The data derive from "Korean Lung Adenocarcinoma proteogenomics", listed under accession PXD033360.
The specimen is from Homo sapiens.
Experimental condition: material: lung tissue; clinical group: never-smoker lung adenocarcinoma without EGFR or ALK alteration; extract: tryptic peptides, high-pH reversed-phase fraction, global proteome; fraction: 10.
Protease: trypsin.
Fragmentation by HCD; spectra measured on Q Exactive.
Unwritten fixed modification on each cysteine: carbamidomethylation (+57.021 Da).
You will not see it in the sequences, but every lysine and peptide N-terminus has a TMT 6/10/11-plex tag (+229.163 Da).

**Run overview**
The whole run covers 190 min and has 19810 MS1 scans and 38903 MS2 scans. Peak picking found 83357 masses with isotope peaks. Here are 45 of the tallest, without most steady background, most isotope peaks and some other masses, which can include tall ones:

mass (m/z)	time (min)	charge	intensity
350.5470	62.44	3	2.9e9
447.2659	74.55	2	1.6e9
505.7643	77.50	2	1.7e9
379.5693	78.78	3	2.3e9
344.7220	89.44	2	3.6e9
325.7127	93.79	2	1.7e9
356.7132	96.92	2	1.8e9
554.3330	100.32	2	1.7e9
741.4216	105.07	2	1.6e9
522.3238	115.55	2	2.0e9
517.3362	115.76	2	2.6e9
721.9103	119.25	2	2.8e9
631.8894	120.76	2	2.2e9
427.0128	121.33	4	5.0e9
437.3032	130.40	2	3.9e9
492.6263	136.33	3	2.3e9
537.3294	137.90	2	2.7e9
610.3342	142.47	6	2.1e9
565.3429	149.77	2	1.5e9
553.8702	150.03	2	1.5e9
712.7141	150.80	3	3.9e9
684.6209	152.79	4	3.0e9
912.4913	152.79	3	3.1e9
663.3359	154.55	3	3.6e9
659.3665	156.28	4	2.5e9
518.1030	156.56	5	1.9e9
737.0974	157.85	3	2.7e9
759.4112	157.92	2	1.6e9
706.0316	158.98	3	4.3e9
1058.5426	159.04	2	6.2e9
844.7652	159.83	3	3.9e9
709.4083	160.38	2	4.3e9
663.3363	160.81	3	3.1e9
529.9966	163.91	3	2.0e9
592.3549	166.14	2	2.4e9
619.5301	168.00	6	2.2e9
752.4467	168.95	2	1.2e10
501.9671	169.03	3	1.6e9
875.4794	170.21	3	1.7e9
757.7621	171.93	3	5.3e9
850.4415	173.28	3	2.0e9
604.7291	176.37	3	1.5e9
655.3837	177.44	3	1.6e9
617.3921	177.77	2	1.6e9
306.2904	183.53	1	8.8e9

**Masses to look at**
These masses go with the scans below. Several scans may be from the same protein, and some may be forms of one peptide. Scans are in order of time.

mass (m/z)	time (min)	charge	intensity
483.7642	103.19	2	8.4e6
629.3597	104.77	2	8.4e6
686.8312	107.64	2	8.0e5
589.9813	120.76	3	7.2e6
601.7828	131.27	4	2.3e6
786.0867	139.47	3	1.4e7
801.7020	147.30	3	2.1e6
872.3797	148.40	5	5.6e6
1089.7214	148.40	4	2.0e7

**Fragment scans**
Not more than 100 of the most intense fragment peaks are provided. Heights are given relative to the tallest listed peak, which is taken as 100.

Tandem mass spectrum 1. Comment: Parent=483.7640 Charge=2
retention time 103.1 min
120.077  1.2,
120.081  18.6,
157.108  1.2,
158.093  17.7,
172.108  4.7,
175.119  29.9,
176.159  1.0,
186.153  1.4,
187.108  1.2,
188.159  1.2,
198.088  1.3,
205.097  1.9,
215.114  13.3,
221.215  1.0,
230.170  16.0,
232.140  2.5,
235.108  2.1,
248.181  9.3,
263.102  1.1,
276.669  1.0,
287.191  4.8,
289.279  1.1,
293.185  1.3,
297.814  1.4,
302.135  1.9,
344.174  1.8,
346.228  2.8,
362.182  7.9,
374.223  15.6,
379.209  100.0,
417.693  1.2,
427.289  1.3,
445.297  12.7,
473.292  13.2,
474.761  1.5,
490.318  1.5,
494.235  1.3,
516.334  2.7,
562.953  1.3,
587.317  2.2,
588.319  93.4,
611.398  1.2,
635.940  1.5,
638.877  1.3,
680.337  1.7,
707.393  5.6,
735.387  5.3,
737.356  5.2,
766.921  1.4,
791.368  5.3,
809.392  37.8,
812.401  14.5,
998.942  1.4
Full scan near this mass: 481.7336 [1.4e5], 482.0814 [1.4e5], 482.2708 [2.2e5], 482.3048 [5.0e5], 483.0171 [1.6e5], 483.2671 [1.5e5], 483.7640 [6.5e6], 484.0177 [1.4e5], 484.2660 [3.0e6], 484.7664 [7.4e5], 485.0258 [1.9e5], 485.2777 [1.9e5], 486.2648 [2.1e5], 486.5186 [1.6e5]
Proposed sequence: GSVDFGR
Confidence: 99%
Fragment assignments: 120.081: Imm-F, 157.108: y1-H2O, 158.093: y1-NH3, 175.119: y1, 187.108: int. SV, 205.097: int. FG, 215.114: y2-NH3, 230.170: intact tag, 232.140: y2, 235.108: int. DF-CO, 263.102: int. DF, 287.191: b1, 302.135: int. SVD, 346.228: a2, 362.182: y3-NH3, 374.223: b2, 379.209: y3, 445.297: a3, 473.292: b3, 474.761: precursor-H2O 2+, 494.235: y4, 588.319: b4, 680.337: y6, 707.393: a5, 735.387: b5

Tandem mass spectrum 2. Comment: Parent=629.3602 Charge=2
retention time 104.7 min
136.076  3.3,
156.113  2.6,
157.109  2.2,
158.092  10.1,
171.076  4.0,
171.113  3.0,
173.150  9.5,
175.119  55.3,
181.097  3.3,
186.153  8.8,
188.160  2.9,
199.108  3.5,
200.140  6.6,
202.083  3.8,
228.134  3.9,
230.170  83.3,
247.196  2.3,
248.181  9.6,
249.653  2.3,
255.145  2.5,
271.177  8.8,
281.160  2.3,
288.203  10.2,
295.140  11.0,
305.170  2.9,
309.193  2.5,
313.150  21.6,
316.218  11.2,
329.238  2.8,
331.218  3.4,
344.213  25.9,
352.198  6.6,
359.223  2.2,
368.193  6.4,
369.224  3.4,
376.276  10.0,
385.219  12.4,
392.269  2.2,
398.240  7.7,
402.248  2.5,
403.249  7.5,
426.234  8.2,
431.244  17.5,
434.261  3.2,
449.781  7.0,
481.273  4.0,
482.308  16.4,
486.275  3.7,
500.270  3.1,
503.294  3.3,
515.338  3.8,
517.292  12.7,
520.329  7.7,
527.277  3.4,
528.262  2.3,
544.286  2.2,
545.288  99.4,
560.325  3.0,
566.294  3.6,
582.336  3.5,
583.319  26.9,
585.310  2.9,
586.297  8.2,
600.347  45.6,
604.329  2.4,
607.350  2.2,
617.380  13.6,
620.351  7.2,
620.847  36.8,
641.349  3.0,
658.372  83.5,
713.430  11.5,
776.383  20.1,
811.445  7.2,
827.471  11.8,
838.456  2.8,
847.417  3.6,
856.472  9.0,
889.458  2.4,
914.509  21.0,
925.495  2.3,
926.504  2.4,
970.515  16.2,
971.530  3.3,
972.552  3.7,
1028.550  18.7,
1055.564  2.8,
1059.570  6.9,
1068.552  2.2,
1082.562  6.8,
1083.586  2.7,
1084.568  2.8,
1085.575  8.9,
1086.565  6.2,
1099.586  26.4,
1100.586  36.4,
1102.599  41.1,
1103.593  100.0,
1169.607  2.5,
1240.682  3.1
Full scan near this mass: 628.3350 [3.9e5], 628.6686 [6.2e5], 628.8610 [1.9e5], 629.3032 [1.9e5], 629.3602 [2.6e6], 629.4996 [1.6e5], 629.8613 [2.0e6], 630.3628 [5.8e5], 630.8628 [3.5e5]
Proposed sequence: NSNIPTNLR
Confidence: 99%
Fragment assignments: 157.109: y1-H2O, 158.092: y1-NH3, 171.113: int. PT-CO, 175.119: y1, 181.097: int. PT-H2O, 199.108: int. PT, 200.140: int. NI-CO, 202.083: int. SN, 228.134: int. NI, 230.170: intact tag, 271.177: y2-NH3, 288.203: y2, 295.140: int. PTN-H2O, 313.150: int. PTN, 316.218: a1, 344.213: b1, 385.219: y3-NH3, 402.248: y3, 403.249: a2, 426.234: int. NIPT, 431.244: b2, 503.294: y4, 517.292: a3, 527.277: b3-H2O, 528.262: b3-NH3, 545.288: b3, 582.336: y5-H2O, 583.319: y5-NH3, 600.347: y5, 620.351: precursor-H2O 2+, 620.847: precursor-NH3 2+, 641.349: b4-NH3, 658.372: b4, 713.430: y6, 827.471: y7, 838.456: b6-H2O, 856.472: b6, 914.509: y8, 970.515: b7

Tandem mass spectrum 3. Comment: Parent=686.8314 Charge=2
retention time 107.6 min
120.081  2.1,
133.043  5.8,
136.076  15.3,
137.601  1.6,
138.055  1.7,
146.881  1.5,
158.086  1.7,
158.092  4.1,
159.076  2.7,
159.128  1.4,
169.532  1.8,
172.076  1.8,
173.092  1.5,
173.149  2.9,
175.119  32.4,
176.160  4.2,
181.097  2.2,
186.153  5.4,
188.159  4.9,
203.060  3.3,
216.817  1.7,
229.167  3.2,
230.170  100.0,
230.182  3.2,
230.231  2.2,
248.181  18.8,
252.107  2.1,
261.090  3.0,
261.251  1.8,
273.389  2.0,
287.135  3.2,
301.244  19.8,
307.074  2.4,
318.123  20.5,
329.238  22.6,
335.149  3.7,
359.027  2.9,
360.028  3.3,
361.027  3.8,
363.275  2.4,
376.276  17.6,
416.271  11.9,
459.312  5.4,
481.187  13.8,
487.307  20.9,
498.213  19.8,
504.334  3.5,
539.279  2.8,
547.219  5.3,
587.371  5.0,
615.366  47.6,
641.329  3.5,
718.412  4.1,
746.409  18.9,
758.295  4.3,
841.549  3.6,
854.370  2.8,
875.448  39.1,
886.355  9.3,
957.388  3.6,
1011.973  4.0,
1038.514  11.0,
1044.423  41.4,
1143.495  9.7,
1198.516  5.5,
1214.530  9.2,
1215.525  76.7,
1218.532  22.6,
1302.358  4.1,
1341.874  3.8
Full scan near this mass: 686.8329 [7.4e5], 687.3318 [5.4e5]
Proposed sequence: VSAQMEYCR
Confidence: 99%
Fragment assignments: 133.043: Imm-C(cam), 136.076: Imm-Y, 158.092: y1-NH3, 159.076: int. SA, 175.119: y1, 230.170: intact tag, 261.090: int. ME, 287.135: int. SAQ, 301.244: a1, 318.123: y2-NH3, 329.238: b1, 335.149: y2, 416.271: b2, 459.312: a3, 481.187: y3-NH3, 487.307: b3, 498.213: y3, 587.371: a4, 615.366: b4, 718.412: a5, 746.409: b5, 758.295: y5, 875.448: b6, 886.355: y6, 957.388: y7, 1038.514: b7, 1044.423: y8

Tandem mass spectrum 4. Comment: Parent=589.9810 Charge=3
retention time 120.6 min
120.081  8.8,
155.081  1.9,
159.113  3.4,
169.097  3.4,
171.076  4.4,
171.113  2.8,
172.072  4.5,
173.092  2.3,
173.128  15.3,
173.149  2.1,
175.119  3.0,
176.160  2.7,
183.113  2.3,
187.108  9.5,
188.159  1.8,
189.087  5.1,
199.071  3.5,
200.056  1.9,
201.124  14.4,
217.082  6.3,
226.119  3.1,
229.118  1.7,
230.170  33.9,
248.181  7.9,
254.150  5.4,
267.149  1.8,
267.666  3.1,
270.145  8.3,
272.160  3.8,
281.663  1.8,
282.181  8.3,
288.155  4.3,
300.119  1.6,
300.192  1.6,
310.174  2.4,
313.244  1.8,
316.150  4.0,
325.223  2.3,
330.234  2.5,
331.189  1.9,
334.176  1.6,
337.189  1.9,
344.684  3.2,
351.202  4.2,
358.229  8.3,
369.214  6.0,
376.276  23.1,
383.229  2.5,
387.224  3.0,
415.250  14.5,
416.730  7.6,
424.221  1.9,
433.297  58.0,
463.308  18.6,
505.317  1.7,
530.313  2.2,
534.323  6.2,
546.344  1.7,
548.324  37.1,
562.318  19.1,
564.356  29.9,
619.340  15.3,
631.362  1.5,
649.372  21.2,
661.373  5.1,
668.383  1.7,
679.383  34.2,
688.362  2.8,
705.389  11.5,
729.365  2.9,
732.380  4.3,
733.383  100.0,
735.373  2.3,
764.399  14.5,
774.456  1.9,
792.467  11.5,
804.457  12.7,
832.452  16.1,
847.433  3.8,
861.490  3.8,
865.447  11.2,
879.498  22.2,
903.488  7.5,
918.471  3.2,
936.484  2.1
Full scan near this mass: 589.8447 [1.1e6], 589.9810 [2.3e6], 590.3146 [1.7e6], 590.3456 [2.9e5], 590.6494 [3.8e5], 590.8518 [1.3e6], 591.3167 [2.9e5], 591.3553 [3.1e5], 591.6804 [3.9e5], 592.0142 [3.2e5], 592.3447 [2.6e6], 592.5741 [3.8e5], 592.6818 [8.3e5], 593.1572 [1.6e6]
Proposed sequence: QGFGNVATN(deam)TDGK
Confidence: 99%
Fragment assignments: 120.081: Imm-F, 155.081: int. AT-H2O, 171.113: int. VA, 172.072: int. GN, 173.092: int. AT, 189.087: int. TN(deam)-CO, 199.071: int. TN(deam)-H2O, 217.082: int. TN(deam), 230.170: intact tag, 254.150: int. VAT-H2O, 272.160: int. VAT, 330.234: a1, 358.229: b1, 376.276: y1, 415.250: b2, 424.221: y6-H2O 2+, 433.297: y2, 530.313: y3-H2O, 534.323: a3, 548.324: y3, 562.318: b3, 619.340: b4, 631.362: y4-H2O, 649.372: y4, 705.389: a5, 733.383: b5, 764.399: y5, 804.457: a6, 832.452: b6, 847.433: y6-H2O, 865.447: y6, 903.488: b7, 918.471: y7-H2O, 936.484: y7

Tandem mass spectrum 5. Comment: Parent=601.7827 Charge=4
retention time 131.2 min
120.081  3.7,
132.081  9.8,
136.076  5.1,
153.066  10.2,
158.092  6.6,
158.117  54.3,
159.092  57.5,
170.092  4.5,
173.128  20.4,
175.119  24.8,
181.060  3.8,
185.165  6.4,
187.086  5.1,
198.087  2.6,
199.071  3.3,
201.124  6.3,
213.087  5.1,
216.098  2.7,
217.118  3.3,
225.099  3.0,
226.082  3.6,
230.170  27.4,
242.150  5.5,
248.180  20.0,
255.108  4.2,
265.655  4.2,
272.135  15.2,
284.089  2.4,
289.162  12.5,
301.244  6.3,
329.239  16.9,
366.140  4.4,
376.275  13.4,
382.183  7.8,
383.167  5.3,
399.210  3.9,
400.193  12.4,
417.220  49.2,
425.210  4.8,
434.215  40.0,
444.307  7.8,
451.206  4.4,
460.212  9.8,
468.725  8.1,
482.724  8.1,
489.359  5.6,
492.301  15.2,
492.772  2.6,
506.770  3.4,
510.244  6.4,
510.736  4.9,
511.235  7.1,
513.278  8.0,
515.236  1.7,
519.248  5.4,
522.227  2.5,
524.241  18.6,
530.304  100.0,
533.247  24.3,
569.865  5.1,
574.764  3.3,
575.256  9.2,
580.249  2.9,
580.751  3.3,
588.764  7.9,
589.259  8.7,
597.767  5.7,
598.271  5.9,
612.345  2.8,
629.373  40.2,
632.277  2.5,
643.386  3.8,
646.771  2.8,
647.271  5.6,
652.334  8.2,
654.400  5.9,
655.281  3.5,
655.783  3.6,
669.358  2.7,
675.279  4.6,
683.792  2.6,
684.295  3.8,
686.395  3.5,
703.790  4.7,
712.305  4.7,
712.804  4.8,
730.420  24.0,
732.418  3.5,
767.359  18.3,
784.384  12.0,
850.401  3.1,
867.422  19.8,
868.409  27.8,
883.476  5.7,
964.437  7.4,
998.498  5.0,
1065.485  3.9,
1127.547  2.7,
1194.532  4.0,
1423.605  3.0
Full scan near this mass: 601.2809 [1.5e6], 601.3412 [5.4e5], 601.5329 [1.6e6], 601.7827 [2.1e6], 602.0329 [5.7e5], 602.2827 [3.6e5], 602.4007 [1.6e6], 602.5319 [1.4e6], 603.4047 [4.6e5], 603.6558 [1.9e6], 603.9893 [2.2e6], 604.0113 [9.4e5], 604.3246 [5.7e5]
Proposed sequence: VYCDM(ox)NTENGGWTVIQNR picked at isotope +2
Confidence: 90%
Alternative assignments: VYCDM(ox)NTEN(deam)GGWTVIQNR picked at isotope +1 (5%)
Deamidation and a 13C precursor both add about 1 Da.
Fragment assignments (first sequence): 136.076: Imm-Y, 158.092: y1-NH3, 159.092: Imm-W, 173.128: int. TV-CO, 175.119: y1, 198.087: int. NT-H2O, 201.124: int. TV, 216.098: int. NT, 230.170: intact tag, 242.150: int. IQ, 265.655: y4 2+, 272.135: y2-NH3, 289.162: y2, 301.244: a1, 329.239: b1, 399.210: y3-H2O, 400.193: y3-NH3, 417.220: y3, 492.301: b2, 506.770: y9-H2O 2+, 513.278: y4-NH3, 530.304: y4, 612.345: y5-NH3, 629.373: y5, 652.334: b3, 730.420: y6, 767.359: b4, 850.401: b5-CH4SO, 964.437: b6-CH4SO, 1065.485: b7-CH4SO, 1194.532: b8-CH4SO

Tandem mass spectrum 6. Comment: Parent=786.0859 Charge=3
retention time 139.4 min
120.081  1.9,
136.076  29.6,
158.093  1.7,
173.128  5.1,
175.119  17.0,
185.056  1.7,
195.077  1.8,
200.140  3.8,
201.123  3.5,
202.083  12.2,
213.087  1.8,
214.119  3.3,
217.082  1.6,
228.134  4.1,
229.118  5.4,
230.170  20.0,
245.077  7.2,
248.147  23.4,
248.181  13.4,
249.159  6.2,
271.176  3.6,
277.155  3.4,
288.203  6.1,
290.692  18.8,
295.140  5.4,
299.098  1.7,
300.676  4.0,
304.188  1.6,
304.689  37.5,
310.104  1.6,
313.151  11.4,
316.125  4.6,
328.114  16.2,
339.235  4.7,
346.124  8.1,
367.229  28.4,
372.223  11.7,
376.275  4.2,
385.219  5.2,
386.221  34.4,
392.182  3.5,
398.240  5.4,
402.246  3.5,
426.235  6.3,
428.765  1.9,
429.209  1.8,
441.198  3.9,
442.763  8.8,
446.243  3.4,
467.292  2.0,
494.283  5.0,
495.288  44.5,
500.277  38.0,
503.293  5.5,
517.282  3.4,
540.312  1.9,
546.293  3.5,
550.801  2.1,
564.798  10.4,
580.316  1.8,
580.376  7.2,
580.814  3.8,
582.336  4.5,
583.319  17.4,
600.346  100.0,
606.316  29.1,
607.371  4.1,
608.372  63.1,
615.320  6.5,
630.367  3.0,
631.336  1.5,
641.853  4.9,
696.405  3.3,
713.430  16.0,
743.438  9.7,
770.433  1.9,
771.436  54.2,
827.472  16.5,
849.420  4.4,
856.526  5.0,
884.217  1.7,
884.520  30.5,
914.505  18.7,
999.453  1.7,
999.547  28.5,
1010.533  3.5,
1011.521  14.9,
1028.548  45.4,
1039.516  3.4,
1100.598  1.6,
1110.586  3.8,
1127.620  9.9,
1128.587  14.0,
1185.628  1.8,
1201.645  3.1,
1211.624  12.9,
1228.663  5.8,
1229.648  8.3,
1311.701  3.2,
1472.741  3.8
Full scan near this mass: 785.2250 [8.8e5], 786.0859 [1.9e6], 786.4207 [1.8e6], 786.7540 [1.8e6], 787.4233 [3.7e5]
Against scan 2, this peptide measures about 1098.53 Da heavier. Shared peaks include scan 2's y1, y2, y3, y4, y5, y6, y7 and y8.
Proposed sequence: HQLYIDETVNSNIPTNLR
Confidence: 99%
Fragment assignments: 136.076: Imm-Y, 158.093: y1-NH3, 173.128: int. TV-CO, 175.119: y1, 200.140: int. NI-CO, 201.123: int. TV, 202.083: int. NS, 214.119: int. VN, 217.082: int. DE-CO, 228.134: int. NI, 229.118: int. ID, 230.170: intact tag, 245.077: int. DE, 248.147: b2 2+, 249.159: int. LY-CO, 271.176: y2-NH3, 277.155: int. LY, 288.203: y2, 295.140: int. PTN-H2O, 300.676: y5 2+, 304.689: b3 2+, 313.151: int. PTN, 316.125: int. NSN, 328.114: int. DET-H2O, 339.235: a1, 346.124: int. DET, 367.229: b1, 385.219: y3-NH3, 386.221: b4 2+, 392.182: int. YID, 402.246: y3, 426.235: int. NIPT, 429.209: int. NSNI, 442.763: b5 2+, 467.292: a2, 495.288: b2, 500.277: b6 2+, 503.293: y4, 564.798: b7 2+, 580.376: a3, 582.336: y5-H2O, 583.319: y5-NH3, 600.346: y5, 606.316: b8-H2O 2+, 608.372: b3, 615.320: b8 2+, 696.405: y6-NH3, 713.430: y6, 743.438: a4, 771.436: b4, 827.472: y7, 856.526: a5, 884.520: b5, 914.505: y8, 999.547: b6, 1010.533: y9-H2O, 1011.521: y9-NH3, 1028.548: y9, 1100.598: a7, 1110.586: b7-H2O, 1127.620: y10, 1128.587: b7, 1211.624: b8-H2O, 1228.663: y11, 1472.741: y13

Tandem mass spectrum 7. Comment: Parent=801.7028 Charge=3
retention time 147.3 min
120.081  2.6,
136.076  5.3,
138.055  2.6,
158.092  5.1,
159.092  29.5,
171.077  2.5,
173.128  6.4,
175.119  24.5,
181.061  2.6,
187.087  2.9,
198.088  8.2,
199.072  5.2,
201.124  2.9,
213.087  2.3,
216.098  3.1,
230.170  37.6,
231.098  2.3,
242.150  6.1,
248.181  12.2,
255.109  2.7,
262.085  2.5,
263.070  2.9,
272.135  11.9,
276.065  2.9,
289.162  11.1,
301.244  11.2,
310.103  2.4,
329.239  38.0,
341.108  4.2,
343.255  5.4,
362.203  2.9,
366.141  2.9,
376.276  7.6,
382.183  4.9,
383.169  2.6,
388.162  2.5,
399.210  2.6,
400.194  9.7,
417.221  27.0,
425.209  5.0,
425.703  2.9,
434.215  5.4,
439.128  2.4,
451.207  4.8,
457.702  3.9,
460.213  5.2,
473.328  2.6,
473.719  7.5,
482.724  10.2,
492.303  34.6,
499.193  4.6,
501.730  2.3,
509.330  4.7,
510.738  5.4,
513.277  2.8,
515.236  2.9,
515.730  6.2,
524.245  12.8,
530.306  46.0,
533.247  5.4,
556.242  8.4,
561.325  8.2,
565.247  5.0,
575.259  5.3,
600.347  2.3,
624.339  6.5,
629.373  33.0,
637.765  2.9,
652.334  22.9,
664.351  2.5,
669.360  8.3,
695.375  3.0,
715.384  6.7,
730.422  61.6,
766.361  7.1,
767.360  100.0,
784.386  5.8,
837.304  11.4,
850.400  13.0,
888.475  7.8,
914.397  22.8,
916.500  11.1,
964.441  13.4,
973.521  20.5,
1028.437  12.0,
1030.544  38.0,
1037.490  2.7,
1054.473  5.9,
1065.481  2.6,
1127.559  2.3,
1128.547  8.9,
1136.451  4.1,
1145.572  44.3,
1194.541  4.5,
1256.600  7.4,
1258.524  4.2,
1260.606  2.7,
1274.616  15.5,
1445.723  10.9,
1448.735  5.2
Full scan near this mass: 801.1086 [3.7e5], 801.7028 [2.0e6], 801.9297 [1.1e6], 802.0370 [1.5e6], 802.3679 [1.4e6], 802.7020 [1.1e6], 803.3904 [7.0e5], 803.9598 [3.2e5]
Proposed sequence: VYCDM(ox)NTEN(deam)GGWTVIQNR
Confidence: 99%
Fragment assignments: 136.076: Imm-Y, 158.092: y1-NH3, 159.092: Imm-W, 173.128: int. TV-CO, 175.119: y1, 198.088: int. NT-H2O, 201.124: int. TV, 213.087: int. TE-H2O, 216.098: int. NT, 230.170: intact tag, 231.098: int. TE, 242.150: int. IQ, 262.085: int. M(ox)N, 263.070: int. DM(ox), 272.135: y2-NH3, 276.065: int. CD, 289.162: y2, 301.244: a1, 329.239: b1, 399.210: y3-H2O, 400.194: y3-NH3, 417.221: y3, 439.128: int. YCD, 492.303: b2, 513.277: y4-NH3, 530.306: y4, 624.339: a3, 629.373: y5, 652.334: b3, 730.422: y6, 767.360: b4, 850.400: b5-CH4SO, 914.397: b5, 916.500: y7, 964.441: b6-CH4SO, 973.521: y8, 1028.437: b6, 1030.544: y9, 1065.481: b7-CH4SO, 1127.559: y10-H2O, 1128.547: y10-NH3, 1145.572: y10, 1256.600: y11-H2O, 1258.524: b8, 1274.616: y11

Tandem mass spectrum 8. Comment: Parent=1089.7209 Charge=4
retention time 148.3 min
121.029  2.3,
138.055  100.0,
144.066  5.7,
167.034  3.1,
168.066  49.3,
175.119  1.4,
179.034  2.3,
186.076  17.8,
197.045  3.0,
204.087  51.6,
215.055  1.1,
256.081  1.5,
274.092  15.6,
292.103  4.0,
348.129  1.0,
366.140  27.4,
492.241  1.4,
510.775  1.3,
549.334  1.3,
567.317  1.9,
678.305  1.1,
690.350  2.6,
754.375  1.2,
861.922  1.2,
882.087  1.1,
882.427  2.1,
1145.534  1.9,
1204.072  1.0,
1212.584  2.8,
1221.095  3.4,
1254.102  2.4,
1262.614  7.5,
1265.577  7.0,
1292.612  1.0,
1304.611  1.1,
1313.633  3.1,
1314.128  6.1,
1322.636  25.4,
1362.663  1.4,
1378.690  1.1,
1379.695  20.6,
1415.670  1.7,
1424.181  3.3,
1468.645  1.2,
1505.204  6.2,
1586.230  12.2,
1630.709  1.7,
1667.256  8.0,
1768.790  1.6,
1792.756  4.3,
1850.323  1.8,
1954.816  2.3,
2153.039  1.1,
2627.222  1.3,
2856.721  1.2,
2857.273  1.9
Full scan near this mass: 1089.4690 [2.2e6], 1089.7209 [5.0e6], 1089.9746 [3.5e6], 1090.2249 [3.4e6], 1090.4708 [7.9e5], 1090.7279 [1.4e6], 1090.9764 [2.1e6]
Proposed sequence: YRGTAGNALMDGASQLMGEN(HexNAc4Hex5NeuAc1)R picked at isotope +1
Confidence: 90%
Fragment assignments: 138.055: ox HexNAc fragment, 144.066: ox HexNAc fragment, 168.066: ox HexNAc-2H2O, 175.119: y1, 186.076: ox HexNAc-H2O, 204.087: ox HexNAc, 274.092: ox NeuAc-H2O, 292.103: ox NeuAc, 366.140: ox HexHexNAc, 510.775: b8 2+, 549.334: b2, 567.317: b9 2+, 690.350: b11 2+, 754.375: b13 2+, 861.922: b15 2+, 882.087: Y1 3+, 882.427: Y1 3+ isotope, 1221.095: Y0 2+, 1322.636: Y1 2+, 1362.663: b11-NH3, 1379.695: b11, 1424.181: Y2 2+, 1505.204: Y3 2+, 1586.230: Y4 2+, 1667.256: Y5 2+, 2153.039: b19

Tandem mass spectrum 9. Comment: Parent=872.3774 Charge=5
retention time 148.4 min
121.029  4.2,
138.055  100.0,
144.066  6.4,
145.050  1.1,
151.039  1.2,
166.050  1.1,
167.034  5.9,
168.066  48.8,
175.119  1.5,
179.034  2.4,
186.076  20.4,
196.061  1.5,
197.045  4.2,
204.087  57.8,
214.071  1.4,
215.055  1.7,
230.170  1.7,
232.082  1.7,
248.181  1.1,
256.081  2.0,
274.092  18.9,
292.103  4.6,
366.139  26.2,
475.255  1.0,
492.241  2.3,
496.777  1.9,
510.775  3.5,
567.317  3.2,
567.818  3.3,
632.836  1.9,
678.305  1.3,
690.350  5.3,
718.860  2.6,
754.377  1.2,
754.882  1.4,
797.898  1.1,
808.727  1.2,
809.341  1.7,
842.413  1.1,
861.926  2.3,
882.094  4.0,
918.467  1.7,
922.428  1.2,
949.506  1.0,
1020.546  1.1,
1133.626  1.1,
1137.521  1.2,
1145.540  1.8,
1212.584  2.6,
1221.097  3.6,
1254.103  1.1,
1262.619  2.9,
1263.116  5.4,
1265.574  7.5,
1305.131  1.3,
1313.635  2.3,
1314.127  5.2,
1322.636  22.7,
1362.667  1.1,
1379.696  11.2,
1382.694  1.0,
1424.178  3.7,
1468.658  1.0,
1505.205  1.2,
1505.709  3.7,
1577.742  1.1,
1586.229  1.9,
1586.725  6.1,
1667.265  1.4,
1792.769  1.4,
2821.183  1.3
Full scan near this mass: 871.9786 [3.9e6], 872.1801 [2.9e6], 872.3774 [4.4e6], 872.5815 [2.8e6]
Proposed sequence: YRGTAGNALMDGASQLMGENR plus an N-glycan near 1915 Da; its composition is open, taking the precursor as the M+2 isotope peak
Confidence: 90%
Fragment assignments: 138.055: ox HexNAc fragment, 144.066: ox HexNAc fragment, 168.066: ox HexNAc-2H2O, 175.119: y1, 186.076: ox HexNAc-H2O, 204.087: ox HexNAc, 230.170: intact tag, 366.139: ox HexHexNAc, 475.255: b7 2+, 510.775: b8 2+, 567.317: b9 2+, 567.818: b9 2+ isotope, 632.836: b10 2+, 690.350: b11 2+, 718.860: b12 2+, 754.377: b13 2+, 754.882: b13 2+ isotope, 797.898: b14 2+, 861.926: b15 2+, 882.094: Y1 3+, 918.467: b16 2+, 949.506: b7, 1020.546: b8, 1133.626: b9, 1221.097: Y0 2+, 1322.636: Y1 2+, 1362.667: b11-NH3, 1379.696: b11, 1424.178: Y2 2+, 1505.205: Y3 2+, 1505.709: Y3 2+ isotope, 1586.229: Y4 2+, 1586.725: Y4 2+ isotope, 1667.265: Y5 2+

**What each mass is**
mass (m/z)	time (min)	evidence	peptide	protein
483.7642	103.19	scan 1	GSVDFGR	FGB
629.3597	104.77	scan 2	NSNIPTNLR	FGB
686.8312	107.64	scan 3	VSAQMEYCR	FGB
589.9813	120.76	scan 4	QGFGNVATN(deam)TDGK	FGB
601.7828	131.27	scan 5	VYCDM(ox)NTENGGWTVIQNR picked at isotope +2	FGB
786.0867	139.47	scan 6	HQLYIDETVNSNIPTNLR	FGB
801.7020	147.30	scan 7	VYCDM(ox)NTEN(deam)GGWTVIQNR	FGB
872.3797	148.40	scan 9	YRGTAGNALMDGASQLMGENR carrying about 1915 Da of N-glycan of unsettled composition, taking the precursor as the M+2 isotope peak	FGB
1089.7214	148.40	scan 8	YRGTAGNALMDGASQLMGEN(HexNAc4Hex5NeuAc1)R picked at isotope +1	FGB

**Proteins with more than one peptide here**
- Scans 1, 2, 3, 4, 5, 6, 7, 8 and 9: 7 peptides of Fibrinogen beta chain (FGB, P02675). These scans cover residues 179-196, 216-224, 268-285, 288-294, 301-313 and 375-395 of its 491 residues.